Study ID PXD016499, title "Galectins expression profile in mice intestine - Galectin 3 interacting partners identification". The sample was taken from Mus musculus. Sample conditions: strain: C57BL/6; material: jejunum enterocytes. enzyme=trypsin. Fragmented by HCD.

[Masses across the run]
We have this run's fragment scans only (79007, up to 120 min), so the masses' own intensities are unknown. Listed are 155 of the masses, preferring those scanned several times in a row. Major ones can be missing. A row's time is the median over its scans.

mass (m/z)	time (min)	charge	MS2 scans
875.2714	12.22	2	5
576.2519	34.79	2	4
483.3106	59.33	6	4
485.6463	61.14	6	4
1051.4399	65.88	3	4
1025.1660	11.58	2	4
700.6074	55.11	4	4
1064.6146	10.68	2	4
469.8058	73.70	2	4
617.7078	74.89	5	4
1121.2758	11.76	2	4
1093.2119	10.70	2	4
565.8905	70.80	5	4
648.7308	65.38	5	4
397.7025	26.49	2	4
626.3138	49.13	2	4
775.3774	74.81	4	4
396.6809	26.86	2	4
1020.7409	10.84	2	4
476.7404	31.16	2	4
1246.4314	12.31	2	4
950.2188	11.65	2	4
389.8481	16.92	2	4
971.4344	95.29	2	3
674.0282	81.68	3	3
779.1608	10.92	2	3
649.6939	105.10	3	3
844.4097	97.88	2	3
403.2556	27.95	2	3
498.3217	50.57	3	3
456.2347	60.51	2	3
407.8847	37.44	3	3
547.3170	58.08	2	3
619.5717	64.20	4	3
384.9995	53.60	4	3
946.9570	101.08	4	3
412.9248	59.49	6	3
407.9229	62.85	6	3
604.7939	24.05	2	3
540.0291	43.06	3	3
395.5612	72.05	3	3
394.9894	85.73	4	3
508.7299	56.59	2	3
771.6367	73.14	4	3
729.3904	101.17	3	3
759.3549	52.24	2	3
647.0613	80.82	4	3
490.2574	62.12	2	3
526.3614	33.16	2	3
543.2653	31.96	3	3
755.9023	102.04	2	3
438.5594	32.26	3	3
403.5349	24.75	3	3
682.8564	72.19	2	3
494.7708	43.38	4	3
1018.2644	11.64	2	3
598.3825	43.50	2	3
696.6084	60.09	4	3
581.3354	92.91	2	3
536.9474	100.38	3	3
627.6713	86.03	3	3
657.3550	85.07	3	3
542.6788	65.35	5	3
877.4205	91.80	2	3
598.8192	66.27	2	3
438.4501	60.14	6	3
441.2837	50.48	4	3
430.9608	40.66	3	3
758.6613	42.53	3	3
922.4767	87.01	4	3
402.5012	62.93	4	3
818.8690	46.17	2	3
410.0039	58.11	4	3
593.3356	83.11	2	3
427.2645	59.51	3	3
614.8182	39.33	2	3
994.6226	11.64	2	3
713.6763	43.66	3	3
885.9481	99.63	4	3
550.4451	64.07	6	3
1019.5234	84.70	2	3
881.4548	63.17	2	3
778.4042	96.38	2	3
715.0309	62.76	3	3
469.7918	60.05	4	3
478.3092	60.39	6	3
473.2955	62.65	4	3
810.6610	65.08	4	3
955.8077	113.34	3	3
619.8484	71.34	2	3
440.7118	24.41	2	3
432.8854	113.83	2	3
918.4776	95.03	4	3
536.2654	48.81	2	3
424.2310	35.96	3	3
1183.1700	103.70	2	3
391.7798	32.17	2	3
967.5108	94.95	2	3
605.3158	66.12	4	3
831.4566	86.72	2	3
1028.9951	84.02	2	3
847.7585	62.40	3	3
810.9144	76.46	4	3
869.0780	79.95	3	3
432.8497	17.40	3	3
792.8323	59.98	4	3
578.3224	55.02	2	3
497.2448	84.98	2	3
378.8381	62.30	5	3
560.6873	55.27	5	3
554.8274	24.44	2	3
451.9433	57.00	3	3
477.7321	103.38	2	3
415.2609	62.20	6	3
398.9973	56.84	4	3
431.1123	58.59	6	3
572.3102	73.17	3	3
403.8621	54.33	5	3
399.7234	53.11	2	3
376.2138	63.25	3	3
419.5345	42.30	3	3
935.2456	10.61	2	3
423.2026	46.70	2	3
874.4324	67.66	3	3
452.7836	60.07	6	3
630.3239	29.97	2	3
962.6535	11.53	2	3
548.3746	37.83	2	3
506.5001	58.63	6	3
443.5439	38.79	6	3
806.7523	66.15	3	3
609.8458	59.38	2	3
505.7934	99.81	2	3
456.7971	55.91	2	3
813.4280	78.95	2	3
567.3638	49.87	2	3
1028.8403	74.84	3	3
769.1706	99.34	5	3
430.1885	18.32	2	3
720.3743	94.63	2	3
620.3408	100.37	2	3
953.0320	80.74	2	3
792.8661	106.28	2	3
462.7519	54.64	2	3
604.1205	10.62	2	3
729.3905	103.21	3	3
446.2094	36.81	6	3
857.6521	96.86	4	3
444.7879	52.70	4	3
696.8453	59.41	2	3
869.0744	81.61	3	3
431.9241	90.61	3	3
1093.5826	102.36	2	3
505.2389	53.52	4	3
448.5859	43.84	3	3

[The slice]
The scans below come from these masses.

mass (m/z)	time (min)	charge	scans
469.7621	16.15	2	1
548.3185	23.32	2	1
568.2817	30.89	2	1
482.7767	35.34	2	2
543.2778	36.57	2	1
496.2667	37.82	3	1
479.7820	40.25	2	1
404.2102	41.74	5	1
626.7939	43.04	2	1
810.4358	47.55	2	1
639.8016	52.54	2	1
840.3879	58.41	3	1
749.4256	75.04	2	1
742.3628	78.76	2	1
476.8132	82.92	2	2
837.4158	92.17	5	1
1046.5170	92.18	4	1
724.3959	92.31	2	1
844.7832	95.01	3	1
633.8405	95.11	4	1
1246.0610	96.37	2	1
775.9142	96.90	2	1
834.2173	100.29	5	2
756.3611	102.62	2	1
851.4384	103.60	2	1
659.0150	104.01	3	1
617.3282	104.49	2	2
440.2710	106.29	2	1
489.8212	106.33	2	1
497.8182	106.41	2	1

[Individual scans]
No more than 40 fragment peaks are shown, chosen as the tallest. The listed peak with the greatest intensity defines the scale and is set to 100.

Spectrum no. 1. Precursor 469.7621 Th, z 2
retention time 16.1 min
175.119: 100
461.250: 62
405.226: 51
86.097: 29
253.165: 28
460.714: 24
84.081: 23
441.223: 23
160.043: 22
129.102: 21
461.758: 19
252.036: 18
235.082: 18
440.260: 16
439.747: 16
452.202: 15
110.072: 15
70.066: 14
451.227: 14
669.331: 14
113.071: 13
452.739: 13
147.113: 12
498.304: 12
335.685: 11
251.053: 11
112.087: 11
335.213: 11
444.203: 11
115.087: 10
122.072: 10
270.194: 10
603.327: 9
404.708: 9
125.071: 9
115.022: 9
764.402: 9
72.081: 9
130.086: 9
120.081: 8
Top hit: LRVEHER (about even, 60%); or another sequence or form (about even, 40%)
Labelled peaks: 175.119 is y1, 441.223 is y3, 669.331 is y5, 270.194 is b2, 498.304 is b4, 764.402 is b6, 404.708 is y6-NH3++, 253.165 is b2-NH3, 461.250 is precursor-NH3++, 72.081 is immonium V, 86.097 is immonium L/I, 110.072 is immonium H, 112.087 is immonium R-NH3

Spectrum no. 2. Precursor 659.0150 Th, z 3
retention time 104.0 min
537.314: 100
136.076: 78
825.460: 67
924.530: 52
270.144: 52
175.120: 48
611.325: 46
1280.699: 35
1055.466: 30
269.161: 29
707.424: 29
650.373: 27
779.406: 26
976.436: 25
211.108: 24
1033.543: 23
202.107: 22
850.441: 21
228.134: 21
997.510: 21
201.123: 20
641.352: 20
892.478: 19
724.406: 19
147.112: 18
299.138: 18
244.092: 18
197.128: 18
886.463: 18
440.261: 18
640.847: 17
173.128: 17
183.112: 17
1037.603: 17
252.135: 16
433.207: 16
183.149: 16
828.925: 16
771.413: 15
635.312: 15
Top hit: (ac)-LNYYVGGEIVTIAHLDR (more likely than not, 75%); or another sequence or form (less likely, 25%)
Labelled peaks: 175.120 is y1, 611.325 is y5, 724.406 is y6, 825.460 is y7, 924.530 is y8, 1037.603 is y9, 1280.699 is y12, 640.847 is y12++, 270.144 is b2, 433.207 is b3, 252.135 is b2-H2O, 173.128 is internal VT-CO, 183.112 is internal VT-H2O, 201.123 is internal VT, 244.092 is internal GGE, 136.076 is immonium Y, 641.352 is y12++ iso1

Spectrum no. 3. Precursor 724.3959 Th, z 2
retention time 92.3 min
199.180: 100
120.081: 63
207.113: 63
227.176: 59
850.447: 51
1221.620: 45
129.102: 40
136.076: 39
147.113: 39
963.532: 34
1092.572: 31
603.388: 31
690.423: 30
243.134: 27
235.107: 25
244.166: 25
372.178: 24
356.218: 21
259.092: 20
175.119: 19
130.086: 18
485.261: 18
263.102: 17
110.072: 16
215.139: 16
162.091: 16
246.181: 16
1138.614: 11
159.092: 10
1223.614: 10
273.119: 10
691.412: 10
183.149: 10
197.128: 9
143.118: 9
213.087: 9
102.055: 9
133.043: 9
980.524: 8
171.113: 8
Top hit: ILEELC(cam)SPFIVK (almost certain, 99%)
Labelled peaks: 147.113 is y1, 246.181 is y2, 603.388 is y5, 690.423 is y6, 850.447 is y7, 963.532 is y8, 1092.572 is y9, 1221.620 is y10, 227.176 is b2, 356.218 is b3, 485.261 is b4, 129.102 is y1-H2O, 130.086 is y1-NH3, 199.180 is a2, 215.139 is internal LE-CO, 243.134 is internal LE, 259.092 is internal EE, 372.178 is internal LEE, 102.055 is immonium E, 120.081 is immonium F, 133.043 is immonium C(cam)

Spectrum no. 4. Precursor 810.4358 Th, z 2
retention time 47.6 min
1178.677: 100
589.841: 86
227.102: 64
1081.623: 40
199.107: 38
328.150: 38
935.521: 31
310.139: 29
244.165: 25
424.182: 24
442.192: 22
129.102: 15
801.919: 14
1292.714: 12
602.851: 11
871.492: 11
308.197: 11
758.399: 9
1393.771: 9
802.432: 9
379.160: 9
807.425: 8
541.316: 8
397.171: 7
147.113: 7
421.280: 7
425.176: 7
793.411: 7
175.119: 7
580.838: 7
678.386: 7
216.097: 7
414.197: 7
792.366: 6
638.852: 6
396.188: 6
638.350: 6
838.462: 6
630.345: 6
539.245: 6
Top hit: (+26)-EATNPPIIQEEKPK (highly likely, 85%); or another sequence or form (less likely, 15%)
Labelled peaks: 147.113 is y1, 244.165 is y2, 630.345 is y5, 758.399 is y6, 871.492 is y7, 1081.623 is y9, 541.316 is y9++, 1178.677 is y10, 589.841 is y10++, 1292.714 is y11, 1393.771 is y12, 227.102 is b2, 328.150 is b3, 442.192 is b4, 539.245 is b5, 129.102 is y1-H2O, 580.838 is y10-H2O++, 638.350 is y11-NH3++, 310.139 is b3-H2O, 424.182 is b4-H2O, 199.107 is a2, 414.197 is a4, 801.919 is precursor-NH3++, 216.097 is internal TN, 308.197 is internal PPI, 421.280 is internal PPII, 638.852 is y11-NH3++ iso1

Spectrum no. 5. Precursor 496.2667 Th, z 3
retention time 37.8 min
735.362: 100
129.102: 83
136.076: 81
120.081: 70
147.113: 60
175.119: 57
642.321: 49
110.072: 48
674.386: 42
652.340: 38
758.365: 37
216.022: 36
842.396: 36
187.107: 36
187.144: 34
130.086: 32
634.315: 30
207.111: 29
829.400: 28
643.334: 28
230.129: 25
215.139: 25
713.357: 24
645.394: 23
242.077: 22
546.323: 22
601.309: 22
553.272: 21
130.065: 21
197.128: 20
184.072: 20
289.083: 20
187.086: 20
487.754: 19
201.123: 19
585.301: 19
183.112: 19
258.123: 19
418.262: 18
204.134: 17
Top hit: RLEGEGAEVQLTGK (almost certain, 99%)
Labelled peaks: 147.113 is y1, 204.134 is y2, 418.262 is y4, 546.323 is y5, 645.394 is y6, 585.301 is b5, 642.321 is b6, 713.357 is b7, 842.396 is b8, 129.102 is y1-H2O, 130.086 is y1-NH3, 187.107 is y2-NH3, 201.123 is y4-NH3++

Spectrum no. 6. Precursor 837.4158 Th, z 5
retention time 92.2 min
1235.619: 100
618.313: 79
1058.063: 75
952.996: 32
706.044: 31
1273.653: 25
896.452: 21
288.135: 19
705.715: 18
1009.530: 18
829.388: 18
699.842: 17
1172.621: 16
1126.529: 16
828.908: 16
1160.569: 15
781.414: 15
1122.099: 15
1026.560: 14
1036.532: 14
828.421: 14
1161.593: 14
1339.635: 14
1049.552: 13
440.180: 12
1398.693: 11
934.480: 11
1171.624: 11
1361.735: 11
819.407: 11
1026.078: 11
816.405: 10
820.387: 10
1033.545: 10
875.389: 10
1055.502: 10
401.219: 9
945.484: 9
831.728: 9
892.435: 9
Top hit: VNPSQTHNNLYAWGQETGAPILTDDVSLQVFM(ox)DHLKK (highly likely, 90%)
Labelled peaks: 934.480 is y7, 1033.545 is y8, 1161.593 is y9, 1361.735 is y11, 896.452 is y15++, 952.996 is y16++, 1009.530 is y17++, 1058.063 is y18++, 705.715 is y18+++, 1122.099 is y20++, 1172.621 is y21++, 1339.635 is b12, 1049.552 is y18-NH3++, 706.044 is y18+++ iso1

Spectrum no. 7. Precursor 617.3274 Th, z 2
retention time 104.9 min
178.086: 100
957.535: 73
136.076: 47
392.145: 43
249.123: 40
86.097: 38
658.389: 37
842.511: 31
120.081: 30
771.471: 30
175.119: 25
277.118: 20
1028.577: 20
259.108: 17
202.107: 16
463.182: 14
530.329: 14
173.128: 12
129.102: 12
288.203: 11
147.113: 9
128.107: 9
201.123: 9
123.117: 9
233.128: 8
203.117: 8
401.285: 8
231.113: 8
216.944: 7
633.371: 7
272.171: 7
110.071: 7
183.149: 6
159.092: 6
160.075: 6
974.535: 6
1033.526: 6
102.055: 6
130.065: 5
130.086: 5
Top hit: (ac)-YADALQEIIR (highly likely, 85%); or another sequence or form (less likely, 15%)
Labelled peaks: 175.119 is y1, 288.203 is y2, 401.285 is y3, 530.329 is y4, 658.389 is y5, 771.471 is y6, 842.511 is y7, 957.535 is y8, 1028.577 is y9, 277.118 is b2, 392.145 is b3, 463.182 is b4, 259.108 is b2-H2O, 178.086 is a1, 249.123 is a2, 86.097 is immonium L/I, 102.055 is immonium E, 136.076 is immonium Y

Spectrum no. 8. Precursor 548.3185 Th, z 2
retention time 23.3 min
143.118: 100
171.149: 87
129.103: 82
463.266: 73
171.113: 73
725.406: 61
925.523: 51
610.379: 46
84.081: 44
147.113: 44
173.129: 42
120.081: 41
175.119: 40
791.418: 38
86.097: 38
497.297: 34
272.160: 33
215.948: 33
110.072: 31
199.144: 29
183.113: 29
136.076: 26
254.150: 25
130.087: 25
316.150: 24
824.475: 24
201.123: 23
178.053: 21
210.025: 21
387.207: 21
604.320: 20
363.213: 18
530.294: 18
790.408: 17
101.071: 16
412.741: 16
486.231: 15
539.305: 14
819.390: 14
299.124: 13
Top hit: AVTVDLGHRK (almost certain, 99%)
Labelled peaks: 147.113 is y1, 497.297 is y4, 610.379 is y5, 725.406 is y6, 824.475 is y7, 412.741 is y7++, 925.523 is y8, 463.266 is y8++, 171.113 is b2, 272.160 is b3, 129.103 is y1-H2O, 130.087 is y1-NH3, 254.150 is b3-H2O, 143.118 is a2, 173.129 is internal VT-CO, 183.113 is internal VT-H2O, 201.123 is internal VT, 316.150 is internal TVD, 84.081 is immonium K-NH3, 86.097 is immonium L/I, 110.072 is immonium H

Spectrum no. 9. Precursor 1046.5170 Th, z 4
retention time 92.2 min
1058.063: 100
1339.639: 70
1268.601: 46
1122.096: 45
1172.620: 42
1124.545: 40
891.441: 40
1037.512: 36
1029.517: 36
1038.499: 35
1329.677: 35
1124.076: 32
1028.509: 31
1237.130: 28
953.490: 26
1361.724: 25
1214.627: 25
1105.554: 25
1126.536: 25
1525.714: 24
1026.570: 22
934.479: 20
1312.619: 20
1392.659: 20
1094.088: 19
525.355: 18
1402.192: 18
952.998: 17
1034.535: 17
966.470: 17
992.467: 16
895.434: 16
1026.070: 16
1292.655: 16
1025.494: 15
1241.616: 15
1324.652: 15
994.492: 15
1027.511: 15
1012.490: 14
The same neutral mass as scan 6, at another charge and at about the same time. Shared peaks include that scan's b12, y7, y11, y16++, y18++, y20++ and y21++.
Top hit: VNPSQTHNNLYAWGQETGAPILTDDVSLQVFM(ox)DHLKK (highly likely, 90%)
Labelled peaks: 525.355 is y4, 934.479 is y7, 1361.724 is y11, 952.998 is y16++, 1058.063 is y18++, 1122.096 is y20++, 1172.620 is y21++, 1237.130 is y22++, 1329.677 is y24++, 992.467 is b9, 1105.554 is b10, 1268.601 is b11, 1339.639 is b12, 1525.714 is b13, 1026.070 is y18-CH4SO++, 1292.655 is y23-NH3++, 1026.570 is y18-CH4SO++ iso1

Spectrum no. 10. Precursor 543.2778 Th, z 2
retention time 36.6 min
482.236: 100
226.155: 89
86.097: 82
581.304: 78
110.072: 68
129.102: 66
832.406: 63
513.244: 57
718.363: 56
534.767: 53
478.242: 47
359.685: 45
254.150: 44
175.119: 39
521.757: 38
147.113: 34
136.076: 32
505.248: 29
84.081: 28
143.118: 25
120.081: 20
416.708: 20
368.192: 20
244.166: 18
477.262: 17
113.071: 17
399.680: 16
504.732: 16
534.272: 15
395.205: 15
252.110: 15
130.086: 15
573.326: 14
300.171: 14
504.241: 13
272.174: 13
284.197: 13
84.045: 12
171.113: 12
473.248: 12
Top hit: (+26)-NLNHVSYGR (highly likely, 90%)
Labelled peaks: 175.119 is y1, 395.205 is y3, 482.236 is y4, 581.304 is y5, 718.363 is y6, 359.685 is y6++, 832.406 is y7, 416.708 is y7++, 473.248 is y8++, 254.150 is b2, 368.192 is b3, 505.248 is b4, 113.071 is a1, 226.155 is a2, 534.272 is precursor-H2O++, 534.767 is precursor-NH3++, 252.110 is internal NH, 86.097 is immonium L/I, 110.072 is immonium H, 136.076 is immonium Y

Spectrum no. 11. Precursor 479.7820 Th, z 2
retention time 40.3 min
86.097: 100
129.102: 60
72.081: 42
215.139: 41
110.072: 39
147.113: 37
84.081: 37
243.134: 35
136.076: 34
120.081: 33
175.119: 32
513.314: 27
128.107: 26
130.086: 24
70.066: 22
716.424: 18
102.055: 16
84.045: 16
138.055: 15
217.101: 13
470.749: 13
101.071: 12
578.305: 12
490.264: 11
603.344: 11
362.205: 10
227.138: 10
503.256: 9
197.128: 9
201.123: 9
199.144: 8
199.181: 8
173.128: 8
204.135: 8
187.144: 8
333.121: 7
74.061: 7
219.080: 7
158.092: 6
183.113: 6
Top hit: LEIIQSQK (almost certain, 99%)
Labelled peaks: 147.113 is y1, 362.205 is y3, 490.264 is y4, 603.344 is y5, 716.424 is y6, 243.134 is b2, 129.102 is y1-H2O, 130.086 is y1-NH3, 215.139 is a2, 84.045 is immonium E-H2O, 84.081 is immonium K-NH3, 86.097 is immonium L/I, 101.071 is immonium Q, 102.055 is immonium E

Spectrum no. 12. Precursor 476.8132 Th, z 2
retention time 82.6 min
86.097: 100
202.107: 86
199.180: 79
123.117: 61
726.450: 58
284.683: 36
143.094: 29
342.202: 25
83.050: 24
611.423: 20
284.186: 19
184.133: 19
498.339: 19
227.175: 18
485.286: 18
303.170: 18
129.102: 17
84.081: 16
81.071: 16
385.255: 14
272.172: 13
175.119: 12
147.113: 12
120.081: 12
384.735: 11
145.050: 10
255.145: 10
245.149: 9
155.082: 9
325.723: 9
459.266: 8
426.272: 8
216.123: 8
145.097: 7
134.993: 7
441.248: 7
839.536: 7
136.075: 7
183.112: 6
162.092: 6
Top hit: IIDLIIPR (almost certain, 99%)
Labelled peaks: 175.119 is y1, 272.172 is y2, 385.255 is y3, 498.339 is y4, 611.423 is y5, 726.450 is y6, 839.536 is y7, 227.175 is b2, 342.202 is b3, 255.145 is y2-NH3, 199.180 is a2, 86.097 is immonium L/I

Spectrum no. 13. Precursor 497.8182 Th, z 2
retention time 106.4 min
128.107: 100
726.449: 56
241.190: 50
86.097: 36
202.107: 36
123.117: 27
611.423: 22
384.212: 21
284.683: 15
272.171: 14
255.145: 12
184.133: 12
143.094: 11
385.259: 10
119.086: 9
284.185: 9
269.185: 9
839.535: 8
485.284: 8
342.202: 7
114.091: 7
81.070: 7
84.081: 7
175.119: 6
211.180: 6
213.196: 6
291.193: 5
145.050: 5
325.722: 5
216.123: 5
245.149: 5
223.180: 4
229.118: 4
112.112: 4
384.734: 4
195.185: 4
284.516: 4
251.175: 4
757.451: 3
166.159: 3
Compared with scan 12, the neutral mass is about 42.01 Da heavier. Recurring here: that scan's y1, y2, y3, y5, y6 and y7. Moved by the same mass: that scan's b2 to 269.185, b3 to 384.212.
Top hit: (ac)-IIDLIIPR (highly likely, 85%); or another sequence or form (less likely, 15%)
Labelled peaks: 175.119 is y1, 272.171 is y2, 385.259 is y3, 611.423 is y5, 726.449 is y6, 839.535 is y7, 269.185 is b2, 384.212 is b3, 255.145 is y2-NH3, 251.175 is b2-H2O, 128.107 is a1, 241.190 is a2, 229.118 is internal ID, 342.202 is internal IDL, 86.097 is immonium L/I

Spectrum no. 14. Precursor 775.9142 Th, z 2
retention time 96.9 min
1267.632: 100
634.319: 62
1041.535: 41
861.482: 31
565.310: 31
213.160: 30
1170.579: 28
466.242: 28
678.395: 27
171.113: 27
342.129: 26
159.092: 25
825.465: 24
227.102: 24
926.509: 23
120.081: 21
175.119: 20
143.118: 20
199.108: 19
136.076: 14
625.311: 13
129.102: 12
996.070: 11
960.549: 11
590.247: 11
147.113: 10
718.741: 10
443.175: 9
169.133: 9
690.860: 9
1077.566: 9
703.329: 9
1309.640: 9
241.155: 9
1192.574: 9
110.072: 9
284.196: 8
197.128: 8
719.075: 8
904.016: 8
Top hit: GLLPEDTFIVGYAR (almost certain, 99%)
Labelled peaks: 175.119 is y1, 466.242 is y4, 565.310 is y5, 678.395 is y6, 825.465 is y7, 926.509 is y8, 1041.535 is y9, 1170.579 is y10, 1267.632 is y11, 634.319 is y11++, 690.860 is y12++, 171.113 is b2, 284.196 is b3, 143.118 is a2, 199.108 is internal PE-CO, 213.160 is internal IV, 227.102 is internal PE, 342.129 is internal PED, 443.175 is internal PEDT, 590.247 is internal PEDTF, 703.329 is internal PEDTFI, 120.081 is immonium F, 136.076 is immonium Y

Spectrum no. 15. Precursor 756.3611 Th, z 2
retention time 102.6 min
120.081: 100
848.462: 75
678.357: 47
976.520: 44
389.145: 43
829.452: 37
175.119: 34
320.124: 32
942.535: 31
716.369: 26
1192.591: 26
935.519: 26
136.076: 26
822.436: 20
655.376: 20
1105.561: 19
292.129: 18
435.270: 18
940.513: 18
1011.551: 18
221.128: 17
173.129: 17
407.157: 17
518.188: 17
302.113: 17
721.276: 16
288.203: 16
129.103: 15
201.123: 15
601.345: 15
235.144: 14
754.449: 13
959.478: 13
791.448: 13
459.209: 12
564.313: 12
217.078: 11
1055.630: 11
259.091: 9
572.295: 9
Top hit: (fo)-GSFSEQGINEFLR (more likely than not, 80%); or GS(fo)FSEQGINEFLR (less likely, 5%)
Labelled peaks (first sequence): 175.119 is y1, 288.203 is y2, 435.270 is y3, 564.313 is y4, 678.357 is y5, 791.448 is y6, 848.462 is y7, 976.520 is y8, 1105.561 is y9, 1192.591 is y10, 320.124 is b3, 407.157 is b4, 721.276 is b7, 302.113 is b3-H2O, 389.145 is b4-H2O, 518.188 is b5-H2O, 292.129 is a3, 120.081 is immonium F

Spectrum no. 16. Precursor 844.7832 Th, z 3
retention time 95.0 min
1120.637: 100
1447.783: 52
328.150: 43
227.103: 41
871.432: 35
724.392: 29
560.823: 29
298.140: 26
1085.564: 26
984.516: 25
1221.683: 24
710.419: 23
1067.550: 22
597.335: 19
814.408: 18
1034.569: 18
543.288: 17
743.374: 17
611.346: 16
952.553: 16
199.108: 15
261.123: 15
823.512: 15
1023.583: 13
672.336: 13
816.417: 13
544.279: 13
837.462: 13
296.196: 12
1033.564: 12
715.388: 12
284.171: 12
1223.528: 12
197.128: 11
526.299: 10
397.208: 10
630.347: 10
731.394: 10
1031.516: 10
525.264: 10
Top hit: FPEAVQAAGLTPETPAEILALEHK (more likely than not, 80%); or PFEAVQAAGLTPETPAEILALEHK (less likely, 15%)
Labelled peaks (first sequence): 284.171 is y2, 526.299 is y4, 597.335 is y5, 710.419 is y6, 823.512 is y7, 952.553 is y8, 1023.583 is y9, 1120.637 is y10, 560.823 is y10++, 1221.683 is y11, 611.346 is y11++, 1447.783 is y13, 724.392 is y13++, 544.279 is b5, 672.336 is b6, 743.374 is b7, 814.408 is b8, 871.432 is b9, 984.516 is b10, 1085.564 is b11, 715.388 is y13-H2O++, 1067.550 is b11-H2O, 199.108 is internal TP, 227.103 is internal PE, 298.140 is internal PEA, 328.150 is internal TPE, 397.208 is internal PEAV, 525.264 is internal PEAVQ

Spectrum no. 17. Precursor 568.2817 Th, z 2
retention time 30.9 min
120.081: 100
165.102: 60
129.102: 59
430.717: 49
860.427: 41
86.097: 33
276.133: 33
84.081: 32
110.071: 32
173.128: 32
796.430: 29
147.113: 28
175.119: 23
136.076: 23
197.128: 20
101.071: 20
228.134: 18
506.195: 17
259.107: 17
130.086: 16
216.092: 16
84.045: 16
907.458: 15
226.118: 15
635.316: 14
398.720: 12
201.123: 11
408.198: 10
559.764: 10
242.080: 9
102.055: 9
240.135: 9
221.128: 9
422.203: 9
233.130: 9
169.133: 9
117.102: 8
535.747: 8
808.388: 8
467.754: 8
Top hit: FQPQGNIM(ox)GK (highly likely, 90%)
Labelled peaks: 147.113 is y1, 635.316 is y6, 860.427 is y8, 430.717 is y8++, 276.133 is b2, 129.102 is y1-H2O, 130.086 is y1-NH3, 796.430 is y8-CH4SO, 398.720 is y8-CH4SO++, 422.203 is y8-NH3++, 259.107 is b2-NH3, 559.764 is precursor-NH3++, 84.045 is immonium Q-NH3, 84.081 is immonium K-NH3, 86.097 is immonium L/I, 101.071 is immonium Q, 120.081 is immonium F

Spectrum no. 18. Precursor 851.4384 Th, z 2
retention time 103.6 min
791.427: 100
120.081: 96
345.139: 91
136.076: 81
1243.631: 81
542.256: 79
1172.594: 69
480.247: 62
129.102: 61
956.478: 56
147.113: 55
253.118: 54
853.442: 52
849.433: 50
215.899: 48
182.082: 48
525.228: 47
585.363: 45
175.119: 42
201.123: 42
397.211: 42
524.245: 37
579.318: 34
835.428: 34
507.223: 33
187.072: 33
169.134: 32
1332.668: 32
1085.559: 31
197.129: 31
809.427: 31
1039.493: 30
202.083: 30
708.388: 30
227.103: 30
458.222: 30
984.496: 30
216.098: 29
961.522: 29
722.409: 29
Top hit: NSSGPVPTLPEGITVAY (highly likely, 90%)
Labelled peaks: 182.082 is y1, 253.118 is y2, 849.433 is y8, 202.083 is b2, 542.256 is b6, 853.442 is b9, 524.245 is b6-H2O, 525.228 is b6-NH3, 835.428 is b9-H2O, 1332.668 is b14-H2O, 397.211 is internal LPEG, 136.076 is immonium Y

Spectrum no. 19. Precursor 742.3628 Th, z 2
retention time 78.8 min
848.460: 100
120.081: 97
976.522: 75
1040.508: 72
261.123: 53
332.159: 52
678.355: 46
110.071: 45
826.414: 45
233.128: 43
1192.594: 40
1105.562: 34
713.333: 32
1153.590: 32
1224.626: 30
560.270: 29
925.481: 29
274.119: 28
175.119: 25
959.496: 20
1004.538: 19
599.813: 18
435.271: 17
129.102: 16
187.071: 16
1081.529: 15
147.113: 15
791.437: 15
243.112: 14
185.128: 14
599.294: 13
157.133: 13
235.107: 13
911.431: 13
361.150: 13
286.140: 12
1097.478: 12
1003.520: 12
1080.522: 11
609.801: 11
Top hit: GSFSEQGINEFLR (almost certain, 99%)
Labelled peaks: 175.119 is y1, 435.271 is y3, 678.355 is y5, 791.437 is y6, 848.460 is y7, 976.522 is y8, 1105.562 is y9, 1192.594 is y10, 959.496 is y8-NH3, 274.119 is b3-H2O, 361.150 is b4-H2O, 235.107 is internal SF, 120.081 is immonium F

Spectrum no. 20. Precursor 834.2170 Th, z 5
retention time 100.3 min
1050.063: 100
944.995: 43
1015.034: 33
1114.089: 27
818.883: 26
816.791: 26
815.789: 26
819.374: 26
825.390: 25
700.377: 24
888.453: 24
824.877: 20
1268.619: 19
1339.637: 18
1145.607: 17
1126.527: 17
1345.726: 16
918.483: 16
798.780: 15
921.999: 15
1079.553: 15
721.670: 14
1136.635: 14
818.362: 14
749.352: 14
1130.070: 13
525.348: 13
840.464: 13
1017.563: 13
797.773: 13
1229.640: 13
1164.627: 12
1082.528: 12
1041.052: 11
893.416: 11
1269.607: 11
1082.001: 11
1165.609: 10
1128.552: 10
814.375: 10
Relative to scan 9, the neutral mass is about 15.99 Da lighter. Recurring here: that scan's b11, b12 and y4. Shifted by that mass, divided by the ion's charge: scan 9's y7 to 918.483, y11 to 1345.726, y16++ to 944.995, y18++ to 1050.063, y20++ to 1114.089.
Top hit: VNPSQTHNNLYAWGQETGAPILTDDVSLQVFMDHLKK (highly likely, 90%)
Labelled peaks: 525.348 is y4, 918.483 is y7, 1017.563 is y8, 1145.607 is y9, 1345.726 is y11, 888.453 is y15++, 944.995 is y16++, 1050.063 is y18++, 700.377 is y18+++, 1114.089 is y20++, 1164.627 is y21++, 1268.619 is b11, 1339.637 is b12, 1041.052 is y18-H2O++

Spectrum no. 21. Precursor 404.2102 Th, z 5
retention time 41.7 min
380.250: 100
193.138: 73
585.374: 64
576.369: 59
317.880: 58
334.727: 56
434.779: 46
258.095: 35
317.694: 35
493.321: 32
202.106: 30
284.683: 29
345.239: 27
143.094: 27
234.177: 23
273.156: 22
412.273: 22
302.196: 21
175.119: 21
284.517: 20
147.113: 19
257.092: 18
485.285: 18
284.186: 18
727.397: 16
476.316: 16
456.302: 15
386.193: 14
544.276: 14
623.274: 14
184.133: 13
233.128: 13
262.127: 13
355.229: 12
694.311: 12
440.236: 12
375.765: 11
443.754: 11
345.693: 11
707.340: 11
Top hit: VPYYNIHPM(ox)PVHLHQR (highly likely, 90%)
Labelled peaks: 175.119 is y1, 440.236 is y3, 345.693 is y5++, 443.754 is y7++

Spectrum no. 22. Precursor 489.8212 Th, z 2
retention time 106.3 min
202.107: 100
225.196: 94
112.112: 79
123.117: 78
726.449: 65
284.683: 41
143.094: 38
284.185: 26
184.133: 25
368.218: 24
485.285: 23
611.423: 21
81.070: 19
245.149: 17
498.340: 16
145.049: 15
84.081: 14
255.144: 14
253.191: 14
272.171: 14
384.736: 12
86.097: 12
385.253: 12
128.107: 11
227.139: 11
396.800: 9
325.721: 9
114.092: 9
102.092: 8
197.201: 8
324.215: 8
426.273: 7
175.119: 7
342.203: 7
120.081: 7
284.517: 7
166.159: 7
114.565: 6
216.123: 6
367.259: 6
Against scan 12, this peptide measures about 26.02 Da heavier. Recurring here: that scan's y1, y2, y3, y4, y5 and y6. Moved by the same mass: scan 12's b2 to 253.191, b3 to 368.218.
Top hit: (+26)-IIDLIIPR (more likely than not, 80%); or another sequence or form (less likely, 20%)
Labelled peaks: 175.119 is y1, 272.171 is y2, 385.253 is y3, 498.340 is y4, 611.423 is y5, 726.449 is y6, 253.191 is b2, 368.218 is b3, 255.144 is y2-NH3, 112.112 is a1, 225.196 is a2, 342.203 is internal IDL, 86.097 is immonium L/I

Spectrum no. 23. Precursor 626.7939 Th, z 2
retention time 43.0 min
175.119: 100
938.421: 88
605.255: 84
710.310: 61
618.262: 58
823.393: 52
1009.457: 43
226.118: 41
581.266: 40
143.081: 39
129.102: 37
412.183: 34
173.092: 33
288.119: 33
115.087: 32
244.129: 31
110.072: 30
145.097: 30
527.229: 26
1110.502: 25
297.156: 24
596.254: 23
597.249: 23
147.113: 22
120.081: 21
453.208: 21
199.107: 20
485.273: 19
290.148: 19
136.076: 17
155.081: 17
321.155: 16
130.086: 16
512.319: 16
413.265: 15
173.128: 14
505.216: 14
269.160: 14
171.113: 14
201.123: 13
Top hit: AATADLEQYDR (almost certain, 99%)
Labelled peaks: 175.119 is y1, 290.148 is y2, 453.208 is y3, 581.266 is y4, 710.310 is y5, 823.393 is y6, 938.421 is y7, 1009.457 is y8, 1110.502 is y9, 143.081 is b2, 244.129 is b3, 226.118 is b3-H2O, 297.156 is b4-H2O, 412.183 is b5-H2O, 115.087 is a2, 145.097 is internal AT-CO, 155.081 is internal AT-H2O, 173.092 is internal AT, 288.119 is internal TAD, 136.076 is immonium Y

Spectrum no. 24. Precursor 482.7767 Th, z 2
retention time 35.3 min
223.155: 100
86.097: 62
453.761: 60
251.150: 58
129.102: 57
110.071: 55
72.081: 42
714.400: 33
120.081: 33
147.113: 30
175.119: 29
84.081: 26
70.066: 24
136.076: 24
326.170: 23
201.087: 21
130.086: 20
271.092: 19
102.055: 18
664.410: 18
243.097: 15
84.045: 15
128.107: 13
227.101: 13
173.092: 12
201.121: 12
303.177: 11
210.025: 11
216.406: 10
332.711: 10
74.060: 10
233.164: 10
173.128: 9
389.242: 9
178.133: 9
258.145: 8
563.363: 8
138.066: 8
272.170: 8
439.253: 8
Top hit: HIPEVLEK (highly likely, 90%)
Labelled peaks: 147.113 is y1, 389.242 is y3, 714.400 is y6, 251.150 is b2, 129.102 is y1-H2O, 130.086 is y1-NH3, 258.145 is y2-H2O, 223.155 is a2, 227.101 is internal PE, 326.170 is internal PEV, 439.253 is internal IPEV, 70.066 is immonium P, 72.081 is immonium V, 84.045 is immonium E-H2O, 84.081 is immonium K-NH3, 86.097 is immonium L/I, 102.055 is immonium E, 110.071 is immonium H

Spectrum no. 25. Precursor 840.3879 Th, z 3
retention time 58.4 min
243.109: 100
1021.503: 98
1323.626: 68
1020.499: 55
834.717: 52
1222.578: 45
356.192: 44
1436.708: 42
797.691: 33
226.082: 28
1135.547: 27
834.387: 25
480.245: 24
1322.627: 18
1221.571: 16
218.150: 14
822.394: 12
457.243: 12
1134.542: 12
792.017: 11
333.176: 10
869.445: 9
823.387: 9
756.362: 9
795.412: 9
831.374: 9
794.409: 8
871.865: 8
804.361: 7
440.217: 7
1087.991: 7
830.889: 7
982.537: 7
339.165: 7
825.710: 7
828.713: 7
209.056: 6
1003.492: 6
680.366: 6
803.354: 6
Top hit: unassigned

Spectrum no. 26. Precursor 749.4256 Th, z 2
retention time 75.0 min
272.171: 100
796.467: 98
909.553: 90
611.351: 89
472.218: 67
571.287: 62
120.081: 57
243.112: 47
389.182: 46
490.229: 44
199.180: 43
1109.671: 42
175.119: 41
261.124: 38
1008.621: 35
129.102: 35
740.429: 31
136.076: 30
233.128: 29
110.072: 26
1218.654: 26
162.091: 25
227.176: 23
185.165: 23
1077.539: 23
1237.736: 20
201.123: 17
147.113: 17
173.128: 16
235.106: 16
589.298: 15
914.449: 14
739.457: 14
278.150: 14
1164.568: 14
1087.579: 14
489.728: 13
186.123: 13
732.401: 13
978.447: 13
Top hit: (ac)-FAQTVIGKPIEPR (highly likely, 90%)
Labelled peaks: 175.119 is y1, 272.171 is y2, 611.351 is y5, 796.467 is y7, 909.553 is y8, 1008.621 is y9, 1109.671 is y10, 1237.736 is y11, 261.124 is b2, 389.182 is b3, 490.229 is b4, 589.298 is b5, 243.112 is b2-H2O, 472.218 is b4-H2O, 571.287 is b5-H2O, 162.091 is a1, 233.128 is a2, 173.128 is internal TV-CO, 186.123 is internal GK, 201.123 is internal TV, 120.081 is immonium F

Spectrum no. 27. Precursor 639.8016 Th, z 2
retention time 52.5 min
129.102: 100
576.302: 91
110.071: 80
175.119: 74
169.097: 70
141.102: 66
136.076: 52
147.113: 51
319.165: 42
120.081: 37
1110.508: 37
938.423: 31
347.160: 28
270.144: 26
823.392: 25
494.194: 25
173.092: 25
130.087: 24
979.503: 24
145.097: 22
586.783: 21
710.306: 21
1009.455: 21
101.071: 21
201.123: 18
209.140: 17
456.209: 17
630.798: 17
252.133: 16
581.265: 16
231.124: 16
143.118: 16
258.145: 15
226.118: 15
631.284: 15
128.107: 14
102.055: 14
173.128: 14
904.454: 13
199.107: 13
Compared with scan 23, this peptide measures about 26.02 Da heavier. Shared peaks include scan 23's y1, y4, y5, y6, y7, y8 and y9. Shifted by that mass: that scan's b2 to 169.097, b3 to 270.144.
Top hit: (+26)-AATADLEQYDR (more likely than not, 80%); or another sequence or form (less likely, 20%)
Labelled peaks: 175.119 is y1, 581.265 is y4, 710.306 is y5, 823.392 is y6, 938.423 is y7, 1009.455 is y8, 1110.508 is y9, 169.097 is b2, 270.144 is b3, 456.209 is b5, 252.133 is b3-H2O, 141.102 is a2, 630.798 is precursor-H2O++, 631.284 is precursor-NH3++, 145.097 is internal AT-CO, 173.092 is internal AT, 101.071 is immonium Q, 102.055 is immonium E, 136.076 is immonium Y

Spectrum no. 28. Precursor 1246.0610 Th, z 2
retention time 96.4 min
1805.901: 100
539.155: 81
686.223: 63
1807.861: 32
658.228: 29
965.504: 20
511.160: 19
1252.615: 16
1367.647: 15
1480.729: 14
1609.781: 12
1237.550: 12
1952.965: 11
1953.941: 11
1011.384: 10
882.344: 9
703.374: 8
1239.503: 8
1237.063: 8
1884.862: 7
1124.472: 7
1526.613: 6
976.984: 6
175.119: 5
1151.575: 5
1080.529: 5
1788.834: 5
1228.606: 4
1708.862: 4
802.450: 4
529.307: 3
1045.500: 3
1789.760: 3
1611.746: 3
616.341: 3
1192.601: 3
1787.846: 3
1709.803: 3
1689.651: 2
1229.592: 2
Top hit: C(pyrocam)EEHFPVEIDTADYVSSGPSIR (more likely than not, 70%); or another sequence or form (less likely, 30%)
Labelled peaks: 175.119 is y1, 529.307 is y5, 616.341 is y6, 703.374 is y7, 802.450 is y8, 965.504 is y9, 1080.529 is y10, 1151.575 is y11, 1252.615 is y12, 1367.647 is y13, 1480.729 is y14, 1609.781 is y15, 1805.901 is y17, 1952.965 is y18, 976.984 is y18++, 539.155 is b4, 686.223 is b5, 882.344 is b7, 1011.384 is b8, 1124.472 is b9, 1239.503 is b10, 1526.613 is b13, 511.160 is a4, 658.228 is a5, 1237.063 is precursor-H2O++, 1237.550 is precursor-NH3++

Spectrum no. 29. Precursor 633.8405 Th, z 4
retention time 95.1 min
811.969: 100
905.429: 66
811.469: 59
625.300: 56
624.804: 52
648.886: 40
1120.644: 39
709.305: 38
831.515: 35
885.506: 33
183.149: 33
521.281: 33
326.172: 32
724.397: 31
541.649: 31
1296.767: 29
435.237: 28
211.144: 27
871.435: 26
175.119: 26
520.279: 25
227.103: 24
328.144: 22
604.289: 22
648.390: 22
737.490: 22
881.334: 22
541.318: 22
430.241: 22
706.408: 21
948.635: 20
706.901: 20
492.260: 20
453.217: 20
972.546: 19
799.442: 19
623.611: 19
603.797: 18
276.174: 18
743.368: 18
Top hit: FPEAVQAAGLTPETPAEILALEHK (about even, 60%); or another sequence or form (about even, 40%)
Labelled peaks: 1120.644 is y10, 724.397 is y13++, 743.368 is b7, 871.435 is b9

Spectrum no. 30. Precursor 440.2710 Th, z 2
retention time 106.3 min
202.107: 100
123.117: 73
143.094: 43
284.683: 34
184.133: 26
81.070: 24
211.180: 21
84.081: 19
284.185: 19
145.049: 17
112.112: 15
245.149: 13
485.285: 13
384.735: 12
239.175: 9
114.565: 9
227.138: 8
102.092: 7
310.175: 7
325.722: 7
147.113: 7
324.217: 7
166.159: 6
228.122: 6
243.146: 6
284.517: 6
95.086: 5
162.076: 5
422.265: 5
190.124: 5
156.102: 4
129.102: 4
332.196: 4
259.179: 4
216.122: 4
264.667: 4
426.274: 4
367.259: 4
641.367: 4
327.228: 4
Top hit: (+26)-VLIFAYK (less likely, 35%); or another sequence or form (more likely than not, 65%)
Labelled peaks: 147.113 is y1, 310.175 is y2, 641.367 is y5, 239.175 is b2, 129.102 is y1-H2O, 211.180 is a2, 84.081 is immonium K-NH3

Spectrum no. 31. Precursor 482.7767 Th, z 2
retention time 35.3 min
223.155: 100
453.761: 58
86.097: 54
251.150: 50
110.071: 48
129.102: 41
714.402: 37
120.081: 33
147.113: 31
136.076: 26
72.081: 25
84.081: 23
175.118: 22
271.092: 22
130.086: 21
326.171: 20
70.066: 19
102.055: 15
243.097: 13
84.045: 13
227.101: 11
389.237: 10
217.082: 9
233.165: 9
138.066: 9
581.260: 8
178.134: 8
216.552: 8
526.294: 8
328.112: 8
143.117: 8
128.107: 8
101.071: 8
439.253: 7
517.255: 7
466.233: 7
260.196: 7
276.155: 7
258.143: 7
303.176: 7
The same precursor as scan 24 and at about the same time. The peaks in common include that scan's b2, y1, y3 and y6.
Top hit: HIPEVLEK (highly likely, 95%)
Labelled peaks: 147.113 is y1, 276.155 is y2, 389.237 is y3, 714.402 is y6, 251.150 is b2, 129.102 is y1-H2O, 130.086 is y1-NH3, 258.143 is y2-H2O, 223.155 is a2, 227.101 is internal PE, 326.171 is internal PEV, 439.253 is internal IPEV, 70.066 is immonium P, 72.081 is immonium V, 84.045 is immonium E-H2O, 84.081 is immonium K-NH3, 86.097 is immonium L/I, 102.055 is immonium E, 110.071 is immonium H

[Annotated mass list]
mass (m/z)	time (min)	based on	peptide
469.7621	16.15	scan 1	LRVEHER (uncertain)
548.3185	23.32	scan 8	AVTVDLGHRK
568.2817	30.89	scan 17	FQPQGNIM(ox)GK
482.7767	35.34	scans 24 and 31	HIPEVLEK
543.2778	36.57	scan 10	(+26)-NLNHVSYGR
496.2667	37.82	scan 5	RLEGEGAEVQLTGK
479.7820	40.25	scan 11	LEIIQSQK
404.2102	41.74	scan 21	VPYYNIHPM(ox)PVHLHQR
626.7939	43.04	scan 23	AATADLEQYDR
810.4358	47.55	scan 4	(+26)-EATNPPIIQEEKPK
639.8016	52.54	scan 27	(+26)-AATADLEQYDR (uncertain)
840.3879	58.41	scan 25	unlabelled
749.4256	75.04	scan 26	(ac)-FAQTVIGKPIEPR
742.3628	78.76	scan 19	GSFSEQGINEFLR
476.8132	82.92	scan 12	IIDLIIPR
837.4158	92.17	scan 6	VNPSQTHNNLYAWGQETGAPILTDDVSLQVFM(ox)DHLKK
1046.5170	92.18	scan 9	VNPSQTHNNLYAWGQETGAPILTDDVSLQVFM(ox)DHLKK
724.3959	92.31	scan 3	ILEELC(cam)SPFIVK
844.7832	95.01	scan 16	FPEAVQAAGLTPETPAEILALEHK (uncertain)
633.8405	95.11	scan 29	FPEAVQAAGLTPETPAEILALEHK (uncertain)
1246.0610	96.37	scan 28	C(pyrocam)EEHFPVEIDTADYVSSGPSIR (uncertain)
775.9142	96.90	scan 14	GLLPEDTFIVGYAR
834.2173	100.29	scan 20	VNPSQTHNNLYAWGQETGAPILTDDVSLQVFMDHLKK
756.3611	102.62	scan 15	(fo)-GSFSEQGINEFLR (site uncertain)
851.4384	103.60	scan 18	NSSGPVPTLPEGITVAY
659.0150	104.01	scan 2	(ac)-LNYYVGGEIVTIAHLDR (uncertain)
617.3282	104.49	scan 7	(ac)-YADALQEIIR
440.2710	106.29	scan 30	(+26)-VLIFAYK (only a guess)
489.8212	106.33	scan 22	(+26)-IIDLIIPR (uncertain)
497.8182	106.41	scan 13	(ac)-IIDLIIPR